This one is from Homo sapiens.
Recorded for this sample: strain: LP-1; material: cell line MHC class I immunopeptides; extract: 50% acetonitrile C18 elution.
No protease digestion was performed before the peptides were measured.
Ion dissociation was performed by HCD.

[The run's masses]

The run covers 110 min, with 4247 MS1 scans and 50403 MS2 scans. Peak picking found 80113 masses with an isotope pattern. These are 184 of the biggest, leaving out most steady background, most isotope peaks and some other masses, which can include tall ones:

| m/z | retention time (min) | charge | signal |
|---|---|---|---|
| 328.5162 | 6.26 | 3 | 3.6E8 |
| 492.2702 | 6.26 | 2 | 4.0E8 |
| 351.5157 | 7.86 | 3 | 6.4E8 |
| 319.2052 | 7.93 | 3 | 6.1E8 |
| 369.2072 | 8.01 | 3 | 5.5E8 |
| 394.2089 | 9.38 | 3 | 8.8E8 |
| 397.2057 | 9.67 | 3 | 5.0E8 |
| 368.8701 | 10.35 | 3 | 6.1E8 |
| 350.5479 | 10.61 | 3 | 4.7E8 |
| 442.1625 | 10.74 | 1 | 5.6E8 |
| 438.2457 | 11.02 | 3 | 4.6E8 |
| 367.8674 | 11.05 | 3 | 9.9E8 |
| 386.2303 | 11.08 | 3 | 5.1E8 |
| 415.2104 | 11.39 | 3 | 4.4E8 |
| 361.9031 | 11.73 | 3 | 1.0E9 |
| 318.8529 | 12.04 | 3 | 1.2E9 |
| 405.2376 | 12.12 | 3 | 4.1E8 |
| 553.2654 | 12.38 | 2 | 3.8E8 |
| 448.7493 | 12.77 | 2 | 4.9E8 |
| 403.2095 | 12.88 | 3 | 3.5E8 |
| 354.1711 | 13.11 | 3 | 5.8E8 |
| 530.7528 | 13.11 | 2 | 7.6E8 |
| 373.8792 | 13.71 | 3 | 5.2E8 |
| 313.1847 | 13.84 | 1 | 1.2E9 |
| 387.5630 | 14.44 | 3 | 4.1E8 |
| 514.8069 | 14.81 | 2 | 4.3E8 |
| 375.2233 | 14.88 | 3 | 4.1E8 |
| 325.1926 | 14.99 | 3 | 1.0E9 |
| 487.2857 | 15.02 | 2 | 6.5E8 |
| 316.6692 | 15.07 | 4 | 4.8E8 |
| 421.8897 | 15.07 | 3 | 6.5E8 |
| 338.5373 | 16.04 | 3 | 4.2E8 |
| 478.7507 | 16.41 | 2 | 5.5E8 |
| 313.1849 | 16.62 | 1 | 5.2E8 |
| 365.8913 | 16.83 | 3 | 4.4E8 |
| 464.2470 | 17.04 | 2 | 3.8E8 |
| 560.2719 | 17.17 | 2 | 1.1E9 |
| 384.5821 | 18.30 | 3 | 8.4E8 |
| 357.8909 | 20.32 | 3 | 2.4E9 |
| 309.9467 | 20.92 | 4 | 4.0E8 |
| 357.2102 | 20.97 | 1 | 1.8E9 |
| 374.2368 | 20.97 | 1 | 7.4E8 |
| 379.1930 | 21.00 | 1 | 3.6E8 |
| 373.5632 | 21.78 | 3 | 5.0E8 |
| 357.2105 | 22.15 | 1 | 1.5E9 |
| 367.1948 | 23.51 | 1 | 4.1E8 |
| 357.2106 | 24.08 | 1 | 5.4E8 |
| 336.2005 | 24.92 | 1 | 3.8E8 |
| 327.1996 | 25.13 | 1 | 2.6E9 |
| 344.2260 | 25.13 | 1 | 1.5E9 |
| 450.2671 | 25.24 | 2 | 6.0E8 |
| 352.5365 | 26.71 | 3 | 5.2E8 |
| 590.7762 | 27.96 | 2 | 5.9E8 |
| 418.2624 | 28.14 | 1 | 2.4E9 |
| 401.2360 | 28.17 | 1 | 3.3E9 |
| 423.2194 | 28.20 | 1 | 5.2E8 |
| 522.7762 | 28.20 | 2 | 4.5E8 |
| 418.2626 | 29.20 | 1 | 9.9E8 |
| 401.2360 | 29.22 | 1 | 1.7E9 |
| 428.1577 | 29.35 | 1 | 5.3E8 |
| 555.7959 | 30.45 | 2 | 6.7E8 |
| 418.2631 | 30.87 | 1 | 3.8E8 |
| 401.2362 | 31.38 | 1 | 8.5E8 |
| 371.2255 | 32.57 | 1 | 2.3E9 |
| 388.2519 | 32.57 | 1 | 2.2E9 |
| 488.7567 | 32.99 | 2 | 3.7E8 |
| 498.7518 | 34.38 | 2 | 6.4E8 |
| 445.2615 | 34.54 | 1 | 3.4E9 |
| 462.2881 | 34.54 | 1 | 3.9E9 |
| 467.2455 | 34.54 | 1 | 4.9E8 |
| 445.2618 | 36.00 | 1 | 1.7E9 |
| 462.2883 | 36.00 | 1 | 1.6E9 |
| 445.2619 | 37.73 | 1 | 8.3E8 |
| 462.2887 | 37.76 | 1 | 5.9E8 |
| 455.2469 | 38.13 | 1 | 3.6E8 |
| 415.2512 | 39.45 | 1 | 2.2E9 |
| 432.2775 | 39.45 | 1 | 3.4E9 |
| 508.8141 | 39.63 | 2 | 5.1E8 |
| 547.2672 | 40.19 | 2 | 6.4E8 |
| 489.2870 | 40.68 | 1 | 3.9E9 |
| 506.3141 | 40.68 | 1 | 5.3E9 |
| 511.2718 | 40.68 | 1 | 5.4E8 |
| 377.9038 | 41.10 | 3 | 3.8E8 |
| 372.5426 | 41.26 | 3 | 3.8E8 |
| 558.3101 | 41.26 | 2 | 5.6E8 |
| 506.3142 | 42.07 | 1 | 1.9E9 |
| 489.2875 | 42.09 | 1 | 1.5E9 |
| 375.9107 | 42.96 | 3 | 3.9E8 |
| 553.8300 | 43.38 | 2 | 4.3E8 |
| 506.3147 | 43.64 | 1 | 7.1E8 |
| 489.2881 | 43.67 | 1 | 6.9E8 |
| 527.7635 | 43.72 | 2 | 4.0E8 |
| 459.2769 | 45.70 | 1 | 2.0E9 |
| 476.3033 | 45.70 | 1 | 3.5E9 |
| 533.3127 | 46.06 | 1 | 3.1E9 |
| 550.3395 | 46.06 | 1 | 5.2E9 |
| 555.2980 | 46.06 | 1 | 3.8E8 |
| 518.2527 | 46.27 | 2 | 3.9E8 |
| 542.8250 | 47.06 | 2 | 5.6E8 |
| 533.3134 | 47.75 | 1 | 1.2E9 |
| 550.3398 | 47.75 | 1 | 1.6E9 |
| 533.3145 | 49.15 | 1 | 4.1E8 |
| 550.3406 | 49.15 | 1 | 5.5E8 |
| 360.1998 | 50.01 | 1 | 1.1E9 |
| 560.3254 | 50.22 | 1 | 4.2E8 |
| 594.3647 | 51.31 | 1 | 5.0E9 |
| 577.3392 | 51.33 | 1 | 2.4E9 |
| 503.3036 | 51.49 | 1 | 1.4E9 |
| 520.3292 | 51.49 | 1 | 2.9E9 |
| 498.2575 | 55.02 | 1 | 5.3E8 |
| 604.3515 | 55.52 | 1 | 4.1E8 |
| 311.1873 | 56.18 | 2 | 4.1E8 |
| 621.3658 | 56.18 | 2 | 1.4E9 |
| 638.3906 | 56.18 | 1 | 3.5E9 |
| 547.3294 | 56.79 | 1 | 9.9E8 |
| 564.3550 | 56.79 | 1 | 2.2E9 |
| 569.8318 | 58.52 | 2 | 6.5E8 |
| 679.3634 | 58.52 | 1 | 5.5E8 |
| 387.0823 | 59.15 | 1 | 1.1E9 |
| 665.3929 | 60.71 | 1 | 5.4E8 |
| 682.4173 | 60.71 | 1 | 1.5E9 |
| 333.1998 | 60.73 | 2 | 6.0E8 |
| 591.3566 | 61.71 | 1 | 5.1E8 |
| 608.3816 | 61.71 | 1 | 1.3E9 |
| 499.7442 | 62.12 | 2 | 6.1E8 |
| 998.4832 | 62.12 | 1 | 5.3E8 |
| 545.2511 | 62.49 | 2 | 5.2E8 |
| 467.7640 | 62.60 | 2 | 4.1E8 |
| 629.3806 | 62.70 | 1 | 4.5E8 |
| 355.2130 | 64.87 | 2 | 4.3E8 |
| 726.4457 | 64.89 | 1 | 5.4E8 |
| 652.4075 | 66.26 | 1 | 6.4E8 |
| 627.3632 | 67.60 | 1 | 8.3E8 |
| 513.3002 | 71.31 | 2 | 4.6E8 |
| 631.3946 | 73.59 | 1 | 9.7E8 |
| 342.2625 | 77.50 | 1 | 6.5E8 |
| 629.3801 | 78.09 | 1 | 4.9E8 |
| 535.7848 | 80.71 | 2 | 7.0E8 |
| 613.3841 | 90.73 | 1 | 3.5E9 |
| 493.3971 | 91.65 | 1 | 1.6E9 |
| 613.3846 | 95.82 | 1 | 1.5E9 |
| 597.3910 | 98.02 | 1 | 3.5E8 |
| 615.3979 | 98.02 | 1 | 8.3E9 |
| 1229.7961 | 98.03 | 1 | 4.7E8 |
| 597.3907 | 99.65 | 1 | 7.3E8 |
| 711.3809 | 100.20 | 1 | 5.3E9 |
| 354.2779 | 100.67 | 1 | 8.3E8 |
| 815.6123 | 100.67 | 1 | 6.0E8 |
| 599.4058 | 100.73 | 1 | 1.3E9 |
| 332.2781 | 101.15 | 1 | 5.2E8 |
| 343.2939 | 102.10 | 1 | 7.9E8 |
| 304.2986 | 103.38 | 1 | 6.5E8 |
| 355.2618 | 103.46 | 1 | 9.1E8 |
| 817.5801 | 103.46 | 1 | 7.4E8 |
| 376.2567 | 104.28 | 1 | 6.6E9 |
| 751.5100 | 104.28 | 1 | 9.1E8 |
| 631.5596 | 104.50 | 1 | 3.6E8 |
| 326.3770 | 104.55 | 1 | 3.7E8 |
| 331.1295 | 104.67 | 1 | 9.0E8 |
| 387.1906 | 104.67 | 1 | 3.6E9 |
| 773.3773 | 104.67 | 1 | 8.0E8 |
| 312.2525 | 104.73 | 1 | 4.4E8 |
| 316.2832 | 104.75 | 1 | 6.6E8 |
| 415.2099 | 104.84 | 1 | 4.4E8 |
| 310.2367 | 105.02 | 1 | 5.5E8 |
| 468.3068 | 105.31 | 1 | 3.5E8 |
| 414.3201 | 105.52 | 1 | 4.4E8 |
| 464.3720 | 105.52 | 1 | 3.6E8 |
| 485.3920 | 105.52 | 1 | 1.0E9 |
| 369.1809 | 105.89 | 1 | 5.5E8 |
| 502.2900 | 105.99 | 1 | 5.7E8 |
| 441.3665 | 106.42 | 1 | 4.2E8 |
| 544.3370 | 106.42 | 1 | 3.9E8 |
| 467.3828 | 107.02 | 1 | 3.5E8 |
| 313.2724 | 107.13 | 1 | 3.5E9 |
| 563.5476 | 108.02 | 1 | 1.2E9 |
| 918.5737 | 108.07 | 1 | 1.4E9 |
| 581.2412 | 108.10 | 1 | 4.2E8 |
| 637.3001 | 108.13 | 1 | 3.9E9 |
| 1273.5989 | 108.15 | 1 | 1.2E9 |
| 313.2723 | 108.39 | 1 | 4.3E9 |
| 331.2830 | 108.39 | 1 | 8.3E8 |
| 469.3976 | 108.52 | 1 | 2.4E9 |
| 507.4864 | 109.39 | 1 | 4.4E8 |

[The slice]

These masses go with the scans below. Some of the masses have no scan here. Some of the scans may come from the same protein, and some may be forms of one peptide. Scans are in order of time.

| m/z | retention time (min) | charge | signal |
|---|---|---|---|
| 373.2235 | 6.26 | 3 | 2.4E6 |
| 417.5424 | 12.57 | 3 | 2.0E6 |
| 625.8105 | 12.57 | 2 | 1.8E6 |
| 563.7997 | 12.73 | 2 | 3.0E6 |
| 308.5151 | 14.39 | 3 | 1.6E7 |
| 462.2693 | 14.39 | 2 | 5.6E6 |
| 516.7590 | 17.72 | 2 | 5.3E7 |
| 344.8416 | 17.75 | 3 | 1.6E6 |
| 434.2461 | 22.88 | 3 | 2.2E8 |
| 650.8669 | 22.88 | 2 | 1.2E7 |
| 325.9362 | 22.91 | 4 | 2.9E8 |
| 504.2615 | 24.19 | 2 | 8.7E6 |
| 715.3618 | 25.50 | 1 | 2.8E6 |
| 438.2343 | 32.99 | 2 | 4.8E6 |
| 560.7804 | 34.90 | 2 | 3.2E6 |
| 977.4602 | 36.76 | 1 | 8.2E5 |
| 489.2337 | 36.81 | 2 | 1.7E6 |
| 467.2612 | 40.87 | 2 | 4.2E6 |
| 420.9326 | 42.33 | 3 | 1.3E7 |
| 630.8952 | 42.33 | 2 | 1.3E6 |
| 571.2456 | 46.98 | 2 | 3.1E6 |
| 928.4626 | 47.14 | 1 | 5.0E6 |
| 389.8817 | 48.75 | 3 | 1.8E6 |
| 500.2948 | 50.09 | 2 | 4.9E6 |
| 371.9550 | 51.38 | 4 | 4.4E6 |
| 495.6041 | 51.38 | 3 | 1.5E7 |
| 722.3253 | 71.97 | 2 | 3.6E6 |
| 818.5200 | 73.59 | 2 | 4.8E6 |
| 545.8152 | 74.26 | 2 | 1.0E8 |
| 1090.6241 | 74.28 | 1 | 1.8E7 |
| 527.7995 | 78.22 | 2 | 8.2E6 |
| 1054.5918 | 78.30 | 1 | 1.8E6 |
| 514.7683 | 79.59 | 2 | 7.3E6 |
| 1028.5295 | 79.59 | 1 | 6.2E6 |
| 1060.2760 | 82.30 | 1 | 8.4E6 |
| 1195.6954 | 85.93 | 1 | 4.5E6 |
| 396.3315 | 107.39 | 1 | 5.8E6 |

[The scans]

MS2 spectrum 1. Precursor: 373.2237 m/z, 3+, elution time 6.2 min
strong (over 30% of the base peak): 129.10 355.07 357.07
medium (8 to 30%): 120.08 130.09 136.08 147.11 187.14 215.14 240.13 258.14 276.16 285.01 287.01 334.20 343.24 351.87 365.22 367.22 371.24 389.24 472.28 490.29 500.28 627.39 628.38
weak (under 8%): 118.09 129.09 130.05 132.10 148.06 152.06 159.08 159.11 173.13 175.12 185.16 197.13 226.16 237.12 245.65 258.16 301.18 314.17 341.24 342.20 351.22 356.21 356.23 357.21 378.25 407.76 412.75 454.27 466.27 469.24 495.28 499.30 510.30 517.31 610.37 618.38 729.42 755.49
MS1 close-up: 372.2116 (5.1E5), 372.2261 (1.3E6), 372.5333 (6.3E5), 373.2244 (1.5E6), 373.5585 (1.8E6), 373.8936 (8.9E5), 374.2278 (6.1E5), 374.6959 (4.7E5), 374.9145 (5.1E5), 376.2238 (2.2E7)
Annotation: 129.10 -> y1-H2O+, 500.28 -> b4+, 147.11 -> y1+, 130.09 -> y1-NH3+, 371.24 -> b3+, 490.29 -> y4+, 472.28 -> a4+, 628.38 -> b5+, 367.22 -> precursor-H2O+++, 276.16 -> y2+, 365.22 -> b6++, 258.14 -> y2-H2O+, 389.24 -> y3+, 343.24 -> a3+, 618.38 -> y5+, 258.16 -> b2+, 301.18 -> y5-NH3++, 729.42 -> b6+, 356.21 -> b6-H2O++, 245.65 -> y4++, 412.75 -> b7-H2O++, 610.37 -> b5-H2O+
Best hit: RTLEKTLEK [almost certain, 99%]
From: Leucine-rich repeat and coiled-coil domain-containing protein 1 (LRRCC1, Q9C099)

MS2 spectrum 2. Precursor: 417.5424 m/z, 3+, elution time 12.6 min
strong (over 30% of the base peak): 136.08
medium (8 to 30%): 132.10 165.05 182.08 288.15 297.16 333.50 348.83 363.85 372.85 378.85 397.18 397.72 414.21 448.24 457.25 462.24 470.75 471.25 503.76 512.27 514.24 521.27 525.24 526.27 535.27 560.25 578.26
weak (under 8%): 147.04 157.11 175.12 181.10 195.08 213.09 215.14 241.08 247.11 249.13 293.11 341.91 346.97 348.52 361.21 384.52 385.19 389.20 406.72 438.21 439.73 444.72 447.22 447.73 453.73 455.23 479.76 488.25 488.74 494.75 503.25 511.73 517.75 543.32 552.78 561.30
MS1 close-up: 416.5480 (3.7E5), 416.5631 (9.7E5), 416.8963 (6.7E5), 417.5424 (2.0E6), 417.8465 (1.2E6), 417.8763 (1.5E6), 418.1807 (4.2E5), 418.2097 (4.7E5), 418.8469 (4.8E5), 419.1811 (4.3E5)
Annotation: 136.08 -> immonium Y, 535.27 -> b8++, 182.08 -> y1+, 526.27 -> b8-H2O++, 525.24 -> b4-H2O+, 462.24 -> b7-H2O++, 471.25 -> b7++, 414.21 -> int(ERQ), 397.72 -> b6-H2O++, 397.18 -> b3-H2O+, 578.26 -> y4-NH3+, 406.72 -> b6++, 552.78 -> y8-NH3++, 293.11 -> y2-NH3+, 241.08 -> b2-H2O+, 488.25 -> y7-NH3++, 561.30 -> y8++
Best hit: EERQLREQY [almost certain, 98%]
From: Poly(A)-specific ribonuclease PARN (PARN, O95453)

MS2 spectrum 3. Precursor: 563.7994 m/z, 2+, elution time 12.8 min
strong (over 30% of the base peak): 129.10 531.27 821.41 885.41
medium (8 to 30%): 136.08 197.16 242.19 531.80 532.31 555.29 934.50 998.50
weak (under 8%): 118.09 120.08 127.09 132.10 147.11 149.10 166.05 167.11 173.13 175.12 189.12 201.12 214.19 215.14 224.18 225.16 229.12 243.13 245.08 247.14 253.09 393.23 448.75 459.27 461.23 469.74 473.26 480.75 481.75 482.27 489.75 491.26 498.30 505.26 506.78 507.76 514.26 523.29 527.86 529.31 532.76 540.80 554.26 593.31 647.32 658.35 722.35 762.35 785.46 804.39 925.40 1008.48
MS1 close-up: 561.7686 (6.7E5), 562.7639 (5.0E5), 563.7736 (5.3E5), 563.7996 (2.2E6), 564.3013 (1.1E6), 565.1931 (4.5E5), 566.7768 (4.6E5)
Annotation: 885.41 -> y7+, 821.41 -> y7-CH4SO+, 998.50 -> y8+, 531.80 -> precursor-CH4SO++, 934.50 -> y8-CH4SO+, 555.29 -> precursor-NH3++, 136.08 -> immonium Y, 242.19 -> b2+, 722.35 -> y6+, 505.26 -> b8++, 225.16 -> b2-NH3+, 469.74 -> b7++, 214.19 -> a2+, 658.35 -> y6-CH4SO+, 224.18 -> b2-H2O+, 593.31 -> y5+, 118.09 -> y1+, 189.12 -> y2+, 461.23 -> b7-NH3++, 529.31 -> y5-CH4SO+
Best hit: KIYERTM[Oxidation]AV [almost certain, 99%]
From: NADH dehydrogenase [ubiquinone] 1 beta subcomplex subunit 5, mitochondrial (NDUFB5, O43674)

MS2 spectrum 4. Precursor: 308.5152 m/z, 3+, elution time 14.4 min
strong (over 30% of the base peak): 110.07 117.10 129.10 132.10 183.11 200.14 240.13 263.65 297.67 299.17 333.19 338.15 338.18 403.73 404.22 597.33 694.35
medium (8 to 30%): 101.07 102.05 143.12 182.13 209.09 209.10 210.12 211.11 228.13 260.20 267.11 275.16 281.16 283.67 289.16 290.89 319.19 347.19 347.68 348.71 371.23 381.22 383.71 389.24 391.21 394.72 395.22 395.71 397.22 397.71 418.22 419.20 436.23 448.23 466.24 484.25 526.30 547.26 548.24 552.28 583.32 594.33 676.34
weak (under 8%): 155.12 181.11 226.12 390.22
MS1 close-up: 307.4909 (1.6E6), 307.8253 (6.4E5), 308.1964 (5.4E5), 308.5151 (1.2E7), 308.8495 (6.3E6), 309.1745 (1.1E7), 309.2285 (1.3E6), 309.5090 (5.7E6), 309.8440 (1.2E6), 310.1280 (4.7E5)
Annotation: 404.22 -> y7-NH3++, 403.73 -> y7-H2O++, 110.07 -> immonium H, 263.65 -> y4++, 597.33 -> y5+, 132.10 -> y1+, 200.14 -> a2+, 299.17 -> y5++, 338.15 -> int(AHE), 348.71 -> y6++, 526.30 -> y4+, 228.13 -> b2+, 260.20 -> y2+, 211.11 -> b2-NH3+, 389.24 -> y3+, 466.24 -> int(AHEK), 101.07 -> immonium Q, 371.23 -> y3-H2O+, 102.05 -> immonium E, 210.12 -> b2-H2O+, 436.23 -> int(QVAH)
Best hit: VQVAHEKL [almost certain, 99%]
From: Zinc finger protein 292 (ZNF292, O60281)

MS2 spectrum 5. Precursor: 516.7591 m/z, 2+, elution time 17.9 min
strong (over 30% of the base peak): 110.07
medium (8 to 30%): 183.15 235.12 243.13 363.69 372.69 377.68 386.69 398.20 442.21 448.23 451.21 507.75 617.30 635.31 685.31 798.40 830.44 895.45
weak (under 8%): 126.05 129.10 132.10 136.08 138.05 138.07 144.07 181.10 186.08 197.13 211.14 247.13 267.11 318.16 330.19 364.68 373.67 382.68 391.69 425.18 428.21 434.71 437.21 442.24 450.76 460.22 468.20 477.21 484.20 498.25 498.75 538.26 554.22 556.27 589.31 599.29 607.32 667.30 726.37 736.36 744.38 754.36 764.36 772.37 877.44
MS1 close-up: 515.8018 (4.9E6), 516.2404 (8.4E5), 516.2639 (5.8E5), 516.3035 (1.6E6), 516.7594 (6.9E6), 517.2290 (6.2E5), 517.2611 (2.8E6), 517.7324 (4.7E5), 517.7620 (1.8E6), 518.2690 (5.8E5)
Annotation: 110.07 -> immonium H, 895.45 -> y8+, 507.75 -> precursor-H2O++, 235.12 -> b2+, 451.21 -> b8++, 386.69 -> b7++, 448.23 -> y8++, 243.13 -> y2-H2O+, 635.31 -> b6+, 377.68 -> b7-H2O++, 442.21 -> b8-H2O++, 798.40 -> y7+, 617.30 -> b6-H2O+, 685.31 -> y6+, 398.20 -> y3+, 183.15 -> int(PL-CO), 754.36 -> b7-H2O+, 667.30 -> y6-H2O+, 556.27 -> y5+, 132.10 -> y1+, 772.37 -> b7+, 330.19 -> b3-H2O+, 211.14 -> int(PL), 318.16 -> b6++, 607.32 -> a6+, 877.44 -> y8-H2O+, 267.11 -> int(HE), 425.18 -> int(EGTH), 538.26 -> y5-H2O+, 498.25 -> int(PLEGT), 744.38 -> a7+
Best hit: HPLEGTHEL [almost certain, 99%]
From: Zinc finger CCCH domain-containing protein 7A (ZC3H7A, Q8IWR0)

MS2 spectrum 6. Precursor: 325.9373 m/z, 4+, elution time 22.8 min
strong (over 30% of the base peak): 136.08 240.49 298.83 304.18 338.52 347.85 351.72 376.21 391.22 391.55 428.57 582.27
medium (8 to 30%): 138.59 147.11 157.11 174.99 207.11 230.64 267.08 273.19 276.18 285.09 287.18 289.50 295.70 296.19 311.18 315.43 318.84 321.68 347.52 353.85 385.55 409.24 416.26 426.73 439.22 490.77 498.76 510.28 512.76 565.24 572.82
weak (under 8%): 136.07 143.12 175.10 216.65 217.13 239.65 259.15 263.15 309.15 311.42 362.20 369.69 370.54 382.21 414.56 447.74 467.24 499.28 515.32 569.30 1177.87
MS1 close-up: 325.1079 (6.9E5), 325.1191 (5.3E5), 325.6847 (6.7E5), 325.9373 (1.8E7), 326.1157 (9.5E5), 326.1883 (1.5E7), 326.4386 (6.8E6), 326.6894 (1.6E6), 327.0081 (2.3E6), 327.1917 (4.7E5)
Annotation: 240.49 -> y5+++, 136.08 -> immonium Y, 582.27 -> b4+, 298.83 -> b6+++, 304.18 -> b2+, 351.72 -> y5-NH3++, 347.85 -> b7+++, 385.55 -> b8+++, 276.18 -> a2+, 409.24 -> y6-NH3++, 490.77 -> y7-NH3++, 147.11 -> y1+, 512.76 -> b7-NH3++, 572.82 -> y8++, 439.22 -> b6-NH3++, 321.68 -> precursor-NH3++++, 565.24 -> b4-NH3+, 382.21 -> y8+++, 447.74 -> b6++, 569.30 -> b8-NH3++, 467.24 -> b3+, 369.69 -> b5++
Best hit: RFYDRRFLK [almost certain, 99%]
From: NADH dehydrogenase [ubiquinone] 1 beta subcomplex subunit 5, mitochondrial (NDUFB5, O43674)

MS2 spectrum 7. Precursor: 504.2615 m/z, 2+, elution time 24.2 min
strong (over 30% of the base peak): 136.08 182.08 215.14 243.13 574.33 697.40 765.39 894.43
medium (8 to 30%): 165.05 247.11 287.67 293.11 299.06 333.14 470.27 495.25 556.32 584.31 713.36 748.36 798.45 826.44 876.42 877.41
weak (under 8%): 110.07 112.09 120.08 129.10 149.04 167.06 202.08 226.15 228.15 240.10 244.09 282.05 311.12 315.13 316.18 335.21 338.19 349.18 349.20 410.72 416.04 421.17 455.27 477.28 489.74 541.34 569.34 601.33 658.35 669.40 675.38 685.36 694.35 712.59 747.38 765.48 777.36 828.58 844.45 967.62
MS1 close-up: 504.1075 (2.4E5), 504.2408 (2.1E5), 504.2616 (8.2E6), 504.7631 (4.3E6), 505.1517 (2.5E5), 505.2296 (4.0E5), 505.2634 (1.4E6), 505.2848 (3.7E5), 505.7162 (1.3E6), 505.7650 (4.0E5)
Annotation: 765.39 -> y6+, 894.43 -> y7+, 136.08 -> immonium Y, 215.14 -> a2+, 182.08 -> y1+, 697.40 -> b6+, 243.13 -> b2+, 293.11 -> y2-H2O+, 826.44 -> b7+, 876.42 -> y7-H2O+, 877.41 -> y7-NH3+, 798.45 -> a7+, 748.36 -> y6-NH3+, 470.27 -> b4+, 495.25 -> precursor-H2O++, 669.40 -> a6+, 569.34 -> b5+, 349.20 -> b6++, 747.38 -> y6-H2O+, 421.17 -> y3-H2O+, 541.34 -> a5+, 694.35 -> y5+, 455.27 -> int(ARVQ), 112.09 -> immonium R-NH3, 228.15 -> int(AR), 311.12 -> y2+
Best hit: IEARVQEY [almost certain, 99%]
From: Protein SDA1 homolog (SDAD1, Q9NVU7)

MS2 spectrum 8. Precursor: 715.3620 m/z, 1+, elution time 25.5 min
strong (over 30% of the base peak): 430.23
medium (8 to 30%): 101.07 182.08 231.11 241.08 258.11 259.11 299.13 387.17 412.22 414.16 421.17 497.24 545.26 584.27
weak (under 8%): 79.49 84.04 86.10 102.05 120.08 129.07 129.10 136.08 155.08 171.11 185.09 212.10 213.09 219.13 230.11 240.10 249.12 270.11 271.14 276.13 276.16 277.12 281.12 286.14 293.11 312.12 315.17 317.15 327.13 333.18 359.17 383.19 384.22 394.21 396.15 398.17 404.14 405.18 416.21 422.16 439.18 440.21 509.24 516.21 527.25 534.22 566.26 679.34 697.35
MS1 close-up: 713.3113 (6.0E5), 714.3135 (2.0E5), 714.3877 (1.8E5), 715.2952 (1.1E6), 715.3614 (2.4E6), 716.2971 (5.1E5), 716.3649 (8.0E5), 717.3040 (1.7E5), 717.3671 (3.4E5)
Annotation: 430.23 -> y5+, 545.26 -> y6+, 584.27 -> b7+, 299.13 -> int(PGGS), 412.22 -> y5-H2O+, 497.24 -> b6+, 212.10 -> int(PGG), 286.14 -> b3+, 440.21 -> b5+, 327.13 -> int(DPGG), 155.08 -> int(PG), 213.09 -> int(DP), 270.11 -> int(DPG), 527.25 -> y6-H2O+, 697.35 -> precursor-H2O+, 566.26 -> b7-H2O+, 315.17 -> y4-H2O+, 333.18 -> y4+, 171.11 -> b2+, 276.16 -> y3+, 86.10 -> immonium L/I, 383.19 -> b4+, 219.13 -> y2+, 185.09 -> int(DP-CO)
Best hit: VADPGGSL [almost certain, 99%]
From: Zinc finger and BTB domain-containing protein 38 (ZBTB38, Q8NAP3)

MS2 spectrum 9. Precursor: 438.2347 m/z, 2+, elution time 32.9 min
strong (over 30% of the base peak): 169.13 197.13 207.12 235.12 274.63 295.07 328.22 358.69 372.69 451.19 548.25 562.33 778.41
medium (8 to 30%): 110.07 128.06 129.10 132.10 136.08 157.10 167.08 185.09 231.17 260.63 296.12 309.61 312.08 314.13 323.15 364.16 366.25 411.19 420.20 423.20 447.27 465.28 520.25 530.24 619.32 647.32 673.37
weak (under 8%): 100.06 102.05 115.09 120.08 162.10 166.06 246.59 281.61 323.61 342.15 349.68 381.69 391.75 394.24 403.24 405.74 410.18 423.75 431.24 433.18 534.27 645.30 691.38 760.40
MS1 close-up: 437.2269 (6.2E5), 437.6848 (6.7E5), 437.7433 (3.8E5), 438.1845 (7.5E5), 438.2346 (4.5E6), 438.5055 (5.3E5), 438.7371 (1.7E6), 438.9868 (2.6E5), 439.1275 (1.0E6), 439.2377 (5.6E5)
Annotation: 548.25 -> b5+, 778.41 -> y7+, 328.22 -> y3+, 169.13 -> int(PV-CO), 197.13 -> int(PV), 235.12 -> int(PH), 451.19 -> int(SEPH), 372.69 -> b7++, 562.33 -> y5+, 207.12 -> int(PH-CO), 274.63 -> b5++, 520.25 -> a5+, 323.15 -> b6++, 157.10 -> a2+, 185.09 -> b2+, 110.07 -> immonium H, 314.13 -> b3+, 296.12 -> b3-H2O+, 167.08 -> b2-H2O+, 364.16 -> int(EPH), 231.17 -> y2+, 447.27 -> y4-H2O+, 465.28 -> y4+, 132.10 -> y1+, 673.37 -> y6-H2O+, 411.19 -> b4+, 530.24 -> b5-H2O+, 102.05 -> immonium E, 691.38 -> y6+, 431.24 -> int(PHPV), 645.30 -> b6+, 760.40 -> y7-H2O+
Best hit: PSEPHPVL [almost certain, 99%]
From: YTH domain-containing family protein 2 (YTHDF2, Q9Y5A9)

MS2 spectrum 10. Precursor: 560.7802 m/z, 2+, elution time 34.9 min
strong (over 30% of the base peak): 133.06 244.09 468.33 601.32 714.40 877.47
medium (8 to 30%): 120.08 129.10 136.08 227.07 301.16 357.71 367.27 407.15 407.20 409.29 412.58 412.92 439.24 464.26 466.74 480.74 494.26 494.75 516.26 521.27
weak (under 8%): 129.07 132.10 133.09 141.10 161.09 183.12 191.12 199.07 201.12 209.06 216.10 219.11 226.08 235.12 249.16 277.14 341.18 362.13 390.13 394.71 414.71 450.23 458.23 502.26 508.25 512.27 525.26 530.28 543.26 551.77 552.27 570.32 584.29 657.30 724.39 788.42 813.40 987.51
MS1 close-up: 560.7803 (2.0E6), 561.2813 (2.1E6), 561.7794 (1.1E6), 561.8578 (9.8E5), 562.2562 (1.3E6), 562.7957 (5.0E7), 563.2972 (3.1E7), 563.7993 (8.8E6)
Annotation: 244.09 -> b2+, 601.32 -> y5+, 877.47 -> y7+, 714.40 -> y6+, 407.15 -> b3+, 464.26 -> y4+, 136.08 -> immonium Y, 494.75 -> y8-NH3++, 439.24 -> y7++, 516.26 -> b8++, 227.07 -> b2-NH3+, 407.20 -> b6++, 480.74 -> b7++, 120.08 -> immonium F, 301.16 -> y5++, 357.71 -> y6++, 226.08 -> b2-H2O+, 216.10 -> a2+, 813.40 -> b6+, 551.77 -> precursor-H2O++, 219.11 -> int(FA), 552.27 -> precursor-NH3++, 657.30 -> b5+, 390.13 -> b3-NH3+, 570.32 -> int(YLHR), 161.09 -> y2+, 584.29 -> y5-NH3+, 512.27 -> int(HRFA), 191.12 -> int(FA-CO)
Best hit: DQYLHRFAA [almost certain, 99%]
From: Glucose-6-phosphate isomerase (GPI, P06744)

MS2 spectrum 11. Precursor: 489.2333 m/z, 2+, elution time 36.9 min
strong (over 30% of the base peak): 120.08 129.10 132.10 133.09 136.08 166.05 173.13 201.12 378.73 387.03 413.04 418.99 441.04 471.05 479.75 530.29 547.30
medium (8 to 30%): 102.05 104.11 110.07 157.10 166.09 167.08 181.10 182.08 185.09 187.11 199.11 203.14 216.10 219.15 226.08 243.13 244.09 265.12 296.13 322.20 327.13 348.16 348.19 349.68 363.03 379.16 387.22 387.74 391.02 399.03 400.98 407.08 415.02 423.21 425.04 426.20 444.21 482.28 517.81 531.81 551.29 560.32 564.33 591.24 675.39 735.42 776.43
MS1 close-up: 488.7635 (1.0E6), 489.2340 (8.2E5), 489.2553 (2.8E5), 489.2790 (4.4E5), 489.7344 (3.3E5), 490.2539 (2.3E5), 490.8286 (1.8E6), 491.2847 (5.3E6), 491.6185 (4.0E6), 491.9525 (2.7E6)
Annotation: 132.10 -> y1+, 216.10 -> a2+, 591.24 -> b5+, 203.14 -> y2+, 387.22 -> y4+, 244.09 -> b2+, 426.20 -> b4-H2O+, 102.05 -> immonium E, 327.13 -> b3-H2O+, 444.21 -> b4+, 226.08 -> b2-H2O+
Best hit: NETVM[Oxidation]PSAL [highly likely, 90%]
From: Zinc finger CCCH domain-containing protein 7A (ZC3H7A, Q8IWR0)

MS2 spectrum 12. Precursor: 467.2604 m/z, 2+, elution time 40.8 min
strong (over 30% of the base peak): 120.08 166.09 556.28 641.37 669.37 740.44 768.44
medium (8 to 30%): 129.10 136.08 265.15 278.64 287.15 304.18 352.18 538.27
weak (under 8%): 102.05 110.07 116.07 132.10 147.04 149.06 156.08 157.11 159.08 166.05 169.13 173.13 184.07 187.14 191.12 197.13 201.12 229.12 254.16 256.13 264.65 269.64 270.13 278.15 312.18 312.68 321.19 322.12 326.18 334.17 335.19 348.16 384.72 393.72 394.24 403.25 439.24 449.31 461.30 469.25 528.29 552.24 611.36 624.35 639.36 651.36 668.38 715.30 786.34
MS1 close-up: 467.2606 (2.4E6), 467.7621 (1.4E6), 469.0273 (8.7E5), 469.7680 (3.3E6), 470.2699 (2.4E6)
Annotation: 669.37 -> b6+, 166.09 -> y1+, 120.08 -> immonium F, 556.28 -> b5+, 768.44 -> b7+, 641.37 -> a6+, 740.44 -> a7+, 265.15 -> y2+, 538.27 -> b5-H2O+, 278.64 -> b5++, 269.64 -> b5-H2O++, 469.25 -> b4+, 528.29 -> a5+, 201.12 -> int(SI), 254.16 -> b2+, 335.19 -> b6++, 651.36 -> b6-H2O+, 173.13 -> int(SI-CO), 326.18 -> b6-H2O++, 384.72 -> b7++, 270.13 -> b5-NH3++
Best hit: RPTNSIVF [almost certain, 98%]
From: Glucose-6-phosphate isomerase (GPI, P06744)

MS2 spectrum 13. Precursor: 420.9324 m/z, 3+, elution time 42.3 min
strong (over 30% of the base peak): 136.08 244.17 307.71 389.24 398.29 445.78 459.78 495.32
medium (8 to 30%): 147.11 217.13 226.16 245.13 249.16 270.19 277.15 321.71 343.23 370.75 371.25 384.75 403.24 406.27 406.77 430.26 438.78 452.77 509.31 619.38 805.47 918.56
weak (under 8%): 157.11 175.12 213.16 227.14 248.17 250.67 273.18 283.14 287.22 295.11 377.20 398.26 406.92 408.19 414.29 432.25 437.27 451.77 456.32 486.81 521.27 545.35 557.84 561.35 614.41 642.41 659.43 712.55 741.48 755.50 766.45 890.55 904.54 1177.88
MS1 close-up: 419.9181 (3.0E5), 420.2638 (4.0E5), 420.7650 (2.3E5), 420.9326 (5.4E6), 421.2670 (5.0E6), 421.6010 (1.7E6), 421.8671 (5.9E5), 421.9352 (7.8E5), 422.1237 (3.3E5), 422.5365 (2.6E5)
Annotation: 244.17 -> y2+, 459.78 -> b7++, 136.08 -> immonium Y, 398.29 -> b3+, 147.11 -> y1+, 226.16 -> y2-H2O+, 403.24 -> b6++, 509.31 -> b8++, 619.38 -> y5+, 217.13 -> int(PF-CO), 918.56 -> b7+, 270.19 -> b2+, 245.13 -> int(PF), 805.47 -> b6+, 277.15 -> int(YL), 249.16 -> int(YL-CO), 321.71 -> b5++, 343.23 -> y3+, 408.19 -> int(PFY), 642.41 -> b5+, 456.32 -> y4+, 248.17 -> b4++, 227.14 -> y2-NH3+, 766.45 -> y6+, 614.41 -> a5+, 432.25 -> y7++, 521.27 -> int(PFYL), 557.84 -> b9++, 213.16 -> int(LV)
Best hit: RLKPFYLVPK [almost certain, 99%]
From: Cyclic GMP-AMP synthase (CGAS, Q8N884)

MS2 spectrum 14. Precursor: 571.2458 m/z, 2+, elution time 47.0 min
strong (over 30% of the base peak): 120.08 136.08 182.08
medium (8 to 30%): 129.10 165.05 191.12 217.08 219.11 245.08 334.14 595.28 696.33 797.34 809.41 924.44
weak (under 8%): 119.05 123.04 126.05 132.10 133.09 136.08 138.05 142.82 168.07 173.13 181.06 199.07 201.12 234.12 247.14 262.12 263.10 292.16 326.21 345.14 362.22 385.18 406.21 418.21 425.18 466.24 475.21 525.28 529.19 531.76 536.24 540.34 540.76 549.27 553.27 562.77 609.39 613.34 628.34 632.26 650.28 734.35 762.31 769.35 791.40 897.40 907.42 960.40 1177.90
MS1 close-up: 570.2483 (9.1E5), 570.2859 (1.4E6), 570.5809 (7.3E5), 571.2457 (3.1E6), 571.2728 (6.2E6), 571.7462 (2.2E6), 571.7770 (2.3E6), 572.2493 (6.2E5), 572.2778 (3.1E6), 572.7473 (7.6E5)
Annotation: 136.08 -> immonium Y, 120.08 -> immonium F, 182.08 -> y1+, 217.08 -> a2+, 797.34 -> b6+, 245.08 -> b2+, 553.27 -> int(YKNF), 650.28 -> b5+, 292.16 -> int(YK), 632.26 -> b5-H2O+, 897.40 -> y6+, 769.35 -> a6+, 345.14 -> y2+, 262.12 -> int(NF), 406.21 -> int(YKN), 425.18 -> int(NFY), 234.12 -> int(NF-CO), 734.35 -> y5+, 960.40 -> b7+
Best hit: DEYKNFYY [almost certain, 99%]
From: Polypeptide N-acetylgalactosaminyltransferase 2 (GALNT2, Q10471)
Likely also present: AFDLTEQRY (2+, m/z 571.78): 219.11 -> b2+, 334.14 -> b3+, 466.24 -> y3+, 595.28 -> y4+, 696.33 -> y5+, 809.41 -> y6+, 924.44 -> y7+

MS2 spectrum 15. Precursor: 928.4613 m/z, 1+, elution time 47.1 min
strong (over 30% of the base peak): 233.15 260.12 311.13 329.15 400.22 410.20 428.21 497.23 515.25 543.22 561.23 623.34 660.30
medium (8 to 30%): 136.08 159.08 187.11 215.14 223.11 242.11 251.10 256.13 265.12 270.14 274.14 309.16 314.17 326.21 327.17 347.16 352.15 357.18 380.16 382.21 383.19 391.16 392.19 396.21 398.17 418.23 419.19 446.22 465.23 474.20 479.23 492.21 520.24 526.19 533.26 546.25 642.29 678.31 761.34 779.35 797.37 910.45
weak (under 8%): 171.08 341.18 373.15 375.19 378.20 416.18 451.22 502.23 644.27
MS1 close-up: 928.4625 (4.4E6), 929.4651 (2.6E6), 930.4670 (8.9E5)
Annotation: 329.15 -> b4-H2O+, 428.21 -> b5-H2O+, 515.25 -> b6-H2O+, 233.15 -> y2+, 260.12 -> b3+, 347.16 -> b4+, 465.23 -> y4-H2O+, 352.15 -> int(SYT), 446.22 -> b5+, 678.31 -> b7-H2O+, 533.26 -> b6+, 418.23 -> a5+, 159.08 -> b2+, 136.08 -> immonium Y, 910.45 -> precursor-H2O+, 779.35 -> b8-H2O+, 256.13 -> int(SVS-H2O), 797.37 -> b8+, 274.14 -> int(SVS), 215.14 -> y2-H2O+, 396.21 -> y3+, 451.22 -> int(VSYT), 375.19 -> int(TSVS), 378.20 -> y3-H2O+
Best hit: SATSVSYTL [almost certain, 99%]
From: Protein odr-4 homolog (ODR4, Q5SWX8)

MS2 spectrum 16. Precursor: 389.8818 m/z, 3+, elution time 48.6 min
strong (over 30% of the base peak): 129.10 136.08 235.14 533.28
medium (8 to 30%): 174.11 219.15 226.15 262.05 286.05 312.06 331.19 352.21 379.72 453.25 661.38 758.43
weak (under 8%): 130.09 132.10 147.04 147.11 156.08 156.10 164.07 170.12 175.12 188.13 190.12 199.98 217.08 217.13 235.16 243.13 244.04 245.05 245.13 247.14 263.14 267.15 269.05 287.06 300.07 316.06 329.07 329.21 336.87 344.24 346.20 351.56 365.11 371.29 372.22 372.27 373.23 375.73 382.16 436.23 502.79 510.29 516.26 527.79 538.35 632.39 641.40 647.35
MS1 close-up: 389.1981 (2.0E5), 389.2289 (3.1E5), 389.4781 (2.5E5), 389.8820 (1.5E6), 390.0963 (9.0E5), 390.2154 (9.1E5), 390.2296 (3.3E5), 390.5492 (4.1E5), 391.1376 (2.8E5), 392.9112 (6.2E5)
Annotation: 136.08 -> immonium Y, 533.28 -> y4+, 235.14 -> a2+, 453.25 -> y7++, 226.15 -> int(PK), 758.43 -> y6+, 379.72 -> y6++, 661.38 -> y5+, 331.19 -> y5++, 219.15 -> int(VF-CO), 245.13 -> b2-H2O+, 263.14 -> b2+, 267.15 -> y4++, 175.12 -> y1+, 373.23 -> int(FPK), 436.23 -> y3+, 516.26 -> y4-NH3+, 502.79 -> y8++, 247.14 -> int(VF)
Best hit: YVFPKPFNR [almost certain, 99%]
From: Poly(A)-specific ribonuclease PARN (PARN, O95453)

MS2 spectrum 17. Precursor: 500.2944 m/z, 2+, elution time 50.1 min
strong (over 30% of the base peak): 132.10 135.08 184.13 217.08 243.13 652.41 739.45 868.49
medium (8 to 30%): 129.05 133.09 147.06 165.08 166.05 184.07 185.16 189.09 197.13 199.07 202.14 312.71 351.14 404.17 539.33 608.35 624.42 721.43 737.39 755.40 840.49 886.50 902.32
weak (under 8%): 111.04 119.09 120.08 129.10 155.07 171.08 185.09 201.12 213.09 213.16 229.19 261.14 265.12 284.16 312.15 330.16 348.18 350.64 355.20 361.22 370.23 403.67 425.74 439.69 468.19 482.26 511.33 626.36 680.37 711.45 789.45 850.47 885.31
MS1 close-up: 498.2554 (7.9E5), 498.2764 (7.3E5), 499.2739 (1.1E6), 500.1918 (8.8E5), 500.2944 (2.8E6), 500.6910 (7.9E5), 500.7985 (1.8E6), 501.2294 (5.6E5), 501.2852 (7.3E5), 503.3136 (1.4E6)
Annotation: 868.49 -> b8+, 132.10 -> y1+, 652.41 -> b6+, 739.45 -> b7+, 243.13 -> y2-H2O+, 217.08 -> int(SE), 721.43 -> b7-H2O+, 539.33 -> b5+, 624.42 -> a6+, 840.49 -> a8+, 189.09 -> int(SE-CO), 886.50 -> y8+, 199.07 -> int(SE-H2O), 711.45 -> a7+, 330.16 -> y3-H2O+, 348.18 -> y3+, 361.22 -> b7-H2O++, 370.23 -> b7++, 850.47 -> b8-H2O+, 626.36 -> int(PRTAIS), 511.33 -> a5+, 261.14 -> y2+, 425.74 -> b8-H2O++, 201.12 -> int(IS), 789.45 -> y7+
Best hit: LPRTAISEL [almost certain, 99%]
From: NAD-dependent protein deacetylase sirtuin-7 (SIRT7, Q9NRC8)

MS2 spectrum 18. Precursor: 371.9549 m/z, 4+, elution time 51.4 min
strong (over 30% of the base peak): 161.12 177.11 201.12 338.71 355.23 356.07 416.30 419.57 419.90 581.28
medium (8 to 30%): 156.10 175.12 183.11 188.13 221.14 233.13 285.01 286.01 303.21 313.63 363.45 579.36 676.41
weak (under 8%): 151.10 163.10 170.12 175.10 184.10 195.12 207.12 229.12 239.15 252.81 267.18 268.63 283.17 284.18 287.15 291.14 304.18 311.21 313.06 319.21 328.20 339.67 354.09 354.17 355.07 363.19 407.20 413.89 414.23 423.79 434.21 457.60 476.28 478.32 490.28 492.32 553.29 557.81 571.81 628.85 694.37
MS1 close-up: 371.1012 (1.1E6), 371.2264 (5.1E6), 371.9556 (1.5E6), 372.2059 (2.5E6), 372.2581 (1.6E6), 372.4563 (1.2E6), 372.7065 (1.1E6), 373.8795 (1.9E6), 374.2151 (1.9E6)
Annotation: 201.12 -> a2+, 581.28 -> int(FRYN), 416.30 -> y3+, 419.90 -> y9+++ isotope, 419.57 -> y9+++, 338.71 -> y5++, 175.12 -> y1+, 579.36 -> y4+, 303.21 -> y2+, 676.41 -> y5+, 434.21 -> int(RYN), 229.12 -> b2+, 628.85 -> y9++
Best hit: DLFRYNPYLKR [almost certain, 99%]
From: Nibrin (NBN, O60934)

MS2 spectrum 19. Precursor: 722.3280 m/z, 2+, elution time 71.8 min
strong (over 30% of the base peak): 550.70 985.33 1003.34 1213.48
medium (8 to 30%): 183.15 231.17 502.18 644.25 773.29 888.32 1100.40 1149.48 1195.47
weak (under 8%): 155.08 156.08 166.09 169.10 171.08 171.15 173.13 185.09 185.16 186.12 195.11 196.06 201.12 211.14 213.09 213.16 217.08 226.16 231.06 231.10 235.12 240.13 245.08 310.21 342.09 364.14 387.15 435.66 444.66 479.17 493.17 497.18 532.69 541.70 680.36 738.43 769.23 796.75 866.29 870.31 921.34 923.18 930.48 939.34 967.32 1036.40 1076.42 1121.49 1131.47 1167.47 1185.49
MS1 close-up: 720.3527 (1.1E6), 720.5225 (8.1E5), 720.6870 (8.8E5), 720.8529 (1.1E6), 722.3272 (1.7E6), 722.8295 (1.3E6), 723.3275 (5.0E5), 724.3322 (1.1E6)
Annotation: 1003.34 -> b8+, 1213.48 -> b10+, 550.70 -> b9++, 985.33 -> b8-H2O+, 231.17 -> y2+, 1195.47 -> b10-H2O+, 183.15 -> int(PL-CO), 1149.48 -> b10-CH4SO+, 502.18 -> b8++, 773.29 -> b6+, 888.32 -> b7+, 1100.40 -> b9+, 644.25 -> b5+, 211.14 -> int(PL), 231.06 -> int(DD), 1185.49 -> a10+, 235.12 -> b2+, 939.34 -> b8-CH4SO+, 185.09 -> int(DP-CO), 541.70 -> b9-H2O++, 870.31 -> b7-H2O+, 493.17 -> b8-H2O++, 310.21 -> int(PLV), 387.15 -> b6++, 217.08 -> int(ED-CO), 213.16 -> y2-H2O+, 497.18 -> b4+, 479.17 -> b4-H2O+, 364.14 -> b3-H2O+, 245.08 -> int(ED), 444.66 -> b7++, 1036.40 -> b9-CH4SO+, 213.09 -> int(DP), 435.66 -> b7-H2O++
Best hit: HPM[Oxidation]DFEDDPLVL [almost certain, 99%]
From: 17S U2 SnRNP complex component HTATSF1 (HTATSF1, O43719)

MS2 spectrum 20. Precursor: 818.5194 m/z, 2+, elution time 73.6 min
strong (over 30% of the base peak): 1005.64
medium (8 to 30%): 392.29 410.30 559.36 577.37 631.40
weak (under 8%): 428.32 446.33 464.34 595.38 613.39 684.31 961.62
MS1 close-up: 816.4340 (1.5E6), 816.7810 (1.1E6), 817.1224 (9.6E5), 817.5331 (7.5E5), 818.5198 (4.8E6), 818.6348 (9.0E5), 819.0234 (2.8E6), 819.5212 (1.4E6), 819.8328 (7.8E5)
Annotation: none
Best hit: unassigned

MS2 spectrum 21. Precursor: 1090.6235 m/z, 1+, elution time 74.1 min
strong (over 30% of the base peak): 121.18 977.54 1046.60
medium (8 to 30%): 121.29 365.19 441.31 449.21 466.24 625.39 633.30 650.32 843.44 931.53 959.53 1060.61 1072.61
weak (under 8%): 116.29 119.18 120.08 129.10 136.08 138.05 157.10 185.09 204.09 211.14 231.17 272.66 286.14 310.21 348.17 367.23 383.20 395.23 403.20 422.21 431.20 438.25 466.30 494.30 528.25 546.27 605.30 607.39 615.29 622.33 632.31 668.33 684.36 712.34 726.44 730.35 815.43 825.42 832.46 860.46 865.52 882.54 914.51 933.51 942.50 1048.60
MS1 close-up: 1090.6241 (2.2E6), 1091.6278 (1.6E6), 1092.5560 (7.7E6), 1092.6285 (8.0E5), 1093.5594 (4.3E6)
Annotation: 959.53 -> b9+, 466.24 -> b4+, 1072.61 -> precursor-H2O+, 441.31 -> y4+, 633.30 -> b6-NH3+, 931.53 -> a9+, 365.19 -> b3+, 843.44 -> b8-NH3+, 625.39 -> y6+, 650.32 -> b6+, 438.25 -> a4+, 310.21 -> int(PLV), 395.23 -> int(PSPL), 882.54 -> y8+, 494.30 -> int(PSPLV), 860.46 -> b8+, 726.44 -> y7+, 942.50 -> b9-NH3+, 546.27 -> b5-NH3+, 231.17 -> y2+, 730.35 -> b7-NH3+, 622.33 -> a6+, 832.46 -> a8+, 865.52 -> y8-NH3+, 607.39 -> y6-H2O+, 632.31 -> b6-H2O+, 286.14 -> int(TPS)
Best hit: [Gln->pyro-Glu]-QPRTPSPLVL [almost certain, 99%]
From: Lymphocyte-specific protein 1 (LSP1, P33241)

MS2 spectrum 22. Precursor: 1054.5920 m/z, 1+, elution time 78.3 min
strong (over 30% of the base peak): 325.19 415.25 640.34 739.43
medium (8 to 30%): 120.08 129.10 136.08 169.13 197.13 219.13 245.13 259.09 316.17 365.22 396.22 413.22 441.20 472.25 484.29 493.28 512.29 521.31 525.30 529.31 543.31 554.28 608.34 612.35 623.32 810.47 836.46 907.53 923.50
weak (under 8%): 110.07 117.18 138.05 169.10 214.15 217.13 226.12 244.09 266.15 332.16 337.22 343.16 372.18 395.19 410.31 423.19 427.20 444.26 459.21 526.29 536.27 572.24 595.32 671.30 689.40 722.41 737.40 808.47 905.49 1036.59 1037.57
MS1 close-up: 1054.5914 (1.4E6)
Annotation: 640.34 -> b6+, 325.19 -> int(PVQ), 739.43 -> y7+, 415.25 -> y4+, 836.46 -> b8+, 197.13 -> int(PV), 512.29 -> b5+, 493.28 -> int(PAPVQ), 543.31 -> y5+, 612.35 -> a6+, 169.13 -> int(PV-CO), 521.31 -> int(PVQPV), 525.30 -> y5-H2O+, 623.32 -> b6-NH3+, 365.22 -> int(PAPV), 316.17 -> b3+, 484.29 -> a5+, 245.13 -> b2+, 413.22 -> b4+, 120.08 -> immonium F, 810.47 -> y8+, 396.22 -> int(APVQ), 923.50 -> b9+, 907.53 -> y9+, 608.34 -> int(PVQPVS), 219.13 -> y2+, 722.41 -> y7-NH3+, 217.13 -> a2+, 808.47 -> a8+, 169.10 -> int(PA), 1037.57 -> precursor-NH3+, 737.40 -> b7+, 526.29 -> y5-NH3+, 1036.59 -> precursor-H2O+, 905.49 -> b9-H2O+, 266.15 -> int(PAP), 226.12 -> int(QP)
Best hit: FPAPVQPVSL [almost certain, 99%]
From: PHD finger protein 21A (PHF21A, Q96BD5)

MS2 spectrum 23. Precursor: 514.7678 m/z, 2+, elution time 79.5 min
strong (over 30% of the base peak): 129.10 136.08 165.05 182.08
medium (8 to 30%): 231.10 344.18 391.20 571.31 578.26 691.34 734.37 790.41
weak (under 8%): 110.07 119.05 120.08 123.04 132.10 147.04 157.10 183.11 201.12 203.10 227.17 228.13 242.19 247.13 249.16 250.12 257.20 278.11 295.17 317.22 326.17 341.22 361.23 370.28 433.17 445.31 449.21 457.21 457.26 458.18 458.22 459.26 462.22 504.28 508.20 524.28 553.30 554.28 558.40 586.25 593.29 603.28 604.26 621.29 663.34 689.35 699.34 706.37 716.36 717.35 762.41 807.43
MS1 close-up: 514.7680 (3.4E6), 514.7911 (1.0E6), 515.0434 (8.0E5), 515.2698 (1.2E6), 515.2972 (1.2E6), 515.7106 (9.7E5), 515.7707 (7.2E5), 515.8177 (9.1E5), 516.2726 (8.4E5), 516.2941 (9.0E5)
Annotation: 136.08 -> immonium Y, 182.08 -> y1+, 231.10 -> b2+, 734.37 -> b6+, 344.18 -> b3+, 571.31 -> b5+, 391.20 -> int(LNY), 203.10 -> a2+, 341.22 -> int(ILN), 228.13 -> int(LN), 457.26 -> b4+, 717.35 -> b6-NH3+, 278.11 -> int(NY), 716.36 -> b6-H2O+, 295.17 -> y2+, 553.30 -> b5-H2O+, 458.22 -> y3+, 504.28 -> int(ILNY), 706.37 -> a6+, 554.28 -> b5-NH3+, 250.12 -> int(NY-CO), 326.17 -> b3-H2O+, 227.17 -> int(IL)
Best hit: TEILNYIY [highly likely, 95%]
From: Zinc finger and BTB domain-containing protein 38 (ZBTB38, Q8NAP3)

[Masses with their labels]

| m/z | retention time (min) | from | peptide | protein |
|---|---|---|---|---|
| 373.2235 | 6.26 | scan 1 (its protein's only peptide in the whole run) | RTLEKTLEK | LRRCC1 (rests on one peptide) |
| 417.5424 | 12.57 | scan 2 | EERQLREQY | PARN |
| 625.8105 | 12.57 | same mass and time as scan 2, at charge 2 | EERQLREQY | PARN |
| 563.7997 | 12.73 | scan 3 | KIYERTM[Oxidation]AV | NDUFB5 |
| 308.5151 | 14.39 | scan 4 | VQVAHEKL | ZNF292 |
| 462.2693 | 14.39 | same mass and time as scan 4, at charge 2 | VQVAHEKL | ZNF292 |
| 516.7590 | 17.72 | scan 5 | HPLEGTHEL | ZC3H7A |
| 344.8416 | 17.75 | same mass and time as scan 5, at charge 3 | HPLEGTHEL | ZC3H7A |
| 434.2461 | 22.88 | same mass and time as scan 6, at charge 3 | RFYDRRFLK | NDUFB5 |
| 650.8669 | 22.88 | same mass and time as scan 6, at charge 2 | RFYDRRFLK | NDUFB5 |
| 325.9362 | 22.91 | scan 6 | RFYDRRFLK | NDUFB5 |
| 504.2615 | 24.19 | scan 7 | IEARVQEY | SDAD1 |
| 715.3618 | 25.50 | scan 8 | VADPGGSL | ZBTB38 |
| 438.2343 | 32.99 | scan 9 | PSEPHPVL | YTHDF2 |
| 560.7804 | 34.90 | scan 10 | DQYLHRFAA | GPI |
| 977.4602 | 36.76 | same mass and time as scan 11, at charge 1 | NETVM[Oxidation]PSAL | ZC3H7A |
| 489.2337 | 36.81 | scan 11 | NETVM[Oxidation]PSAL | ZC3H7A |
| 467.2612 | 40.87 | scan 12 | RPTNSIVF | GPI |
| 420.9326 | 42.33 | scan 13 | RLKPFYLVPK | CGAS |
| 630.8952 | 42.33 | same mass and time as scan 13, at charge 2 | RLKPFYLVPK | CGAS |
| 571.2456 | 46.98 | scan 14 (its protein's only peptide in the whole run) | DEYKNFYY | GALNT2 (rests on one peptide) |
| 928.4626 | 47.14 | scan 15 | SATSVSYTL | ODR4 |
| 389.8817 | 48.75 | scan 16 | YVFPKPFNR | PARN |
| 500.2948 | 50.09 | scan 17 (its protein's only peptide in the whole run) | LPRTAISEL | SIRT7 (rests on one peptide) |
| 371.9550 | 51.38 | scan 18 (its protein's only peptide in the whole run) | DLFRYNPYLKR | NBN (rests on one peptide) |
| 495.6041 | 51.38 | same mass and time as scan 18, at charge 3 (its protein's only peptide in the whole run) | DLFRYNPYLKR | NBN (rests on one peptide) |
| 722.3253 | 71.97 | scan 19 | HPM[Oxidation]DFEDDPLVL | HTATSF1 |
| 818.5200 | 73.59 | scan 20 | unknown | - |
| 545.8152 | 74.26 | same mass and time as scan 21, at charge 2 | [Gln->pyro-Glu]-QPRTPSPLVL | LSP1 |
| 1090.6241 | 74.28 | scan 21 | [Gln->pyro-Glu]-QPRTPSPLVL | LSP1 |
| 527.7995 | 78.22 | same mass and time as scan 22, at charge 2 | FPAPVQPVSL | PHF21A |
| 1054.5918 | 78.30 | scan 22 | FPAPVQPVSL | PHF21A |
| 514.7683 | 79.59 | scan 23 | TEILNYIY | ZBTB38 |
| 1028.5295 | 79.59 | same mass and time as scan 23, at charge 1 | TEILNYIY | ZBTB38 |
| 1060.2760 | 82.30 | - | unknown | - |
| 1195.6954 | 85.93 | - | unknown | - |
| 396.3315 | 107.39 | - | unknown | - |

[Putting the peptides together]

- Scans 2 and 16: 2 peptides of Poly(A)-specific ribonuclease PARN (PARN, O95453). These scans cover residues 91-99 and 138-146 of its 639 residues.
- Scans 3 and 6: 2 peptides of NADH dehydrogenase [ubiquinone] 1 beta subcomplex subunit 5, mitochondrial (NDUFB5, O43674). These scans cover residues 61-69 and 131-139 of its 189 residues.
- Scans 5 and 11: 2 peptides of Zinc finger CCCH domain-containing protein 7A (ZC3H7A, Q8IWR0). These scans cover residues 297-305 and 434-442 of its 971 residues.
- Scans 8 and 23: 2 peptides of Zinc finger and BTB domain-containing protein 38 (ZBTB38, Q8NAP3). These scans cover residues 85-92 and 795-802 of its 1195 residues.
- Scans 10 and 12: 2 peptides of Glucose-6-phosphate isomerase (GPI, P06744). These scans cover residues 342-350 and 472-479 of its 558 residues.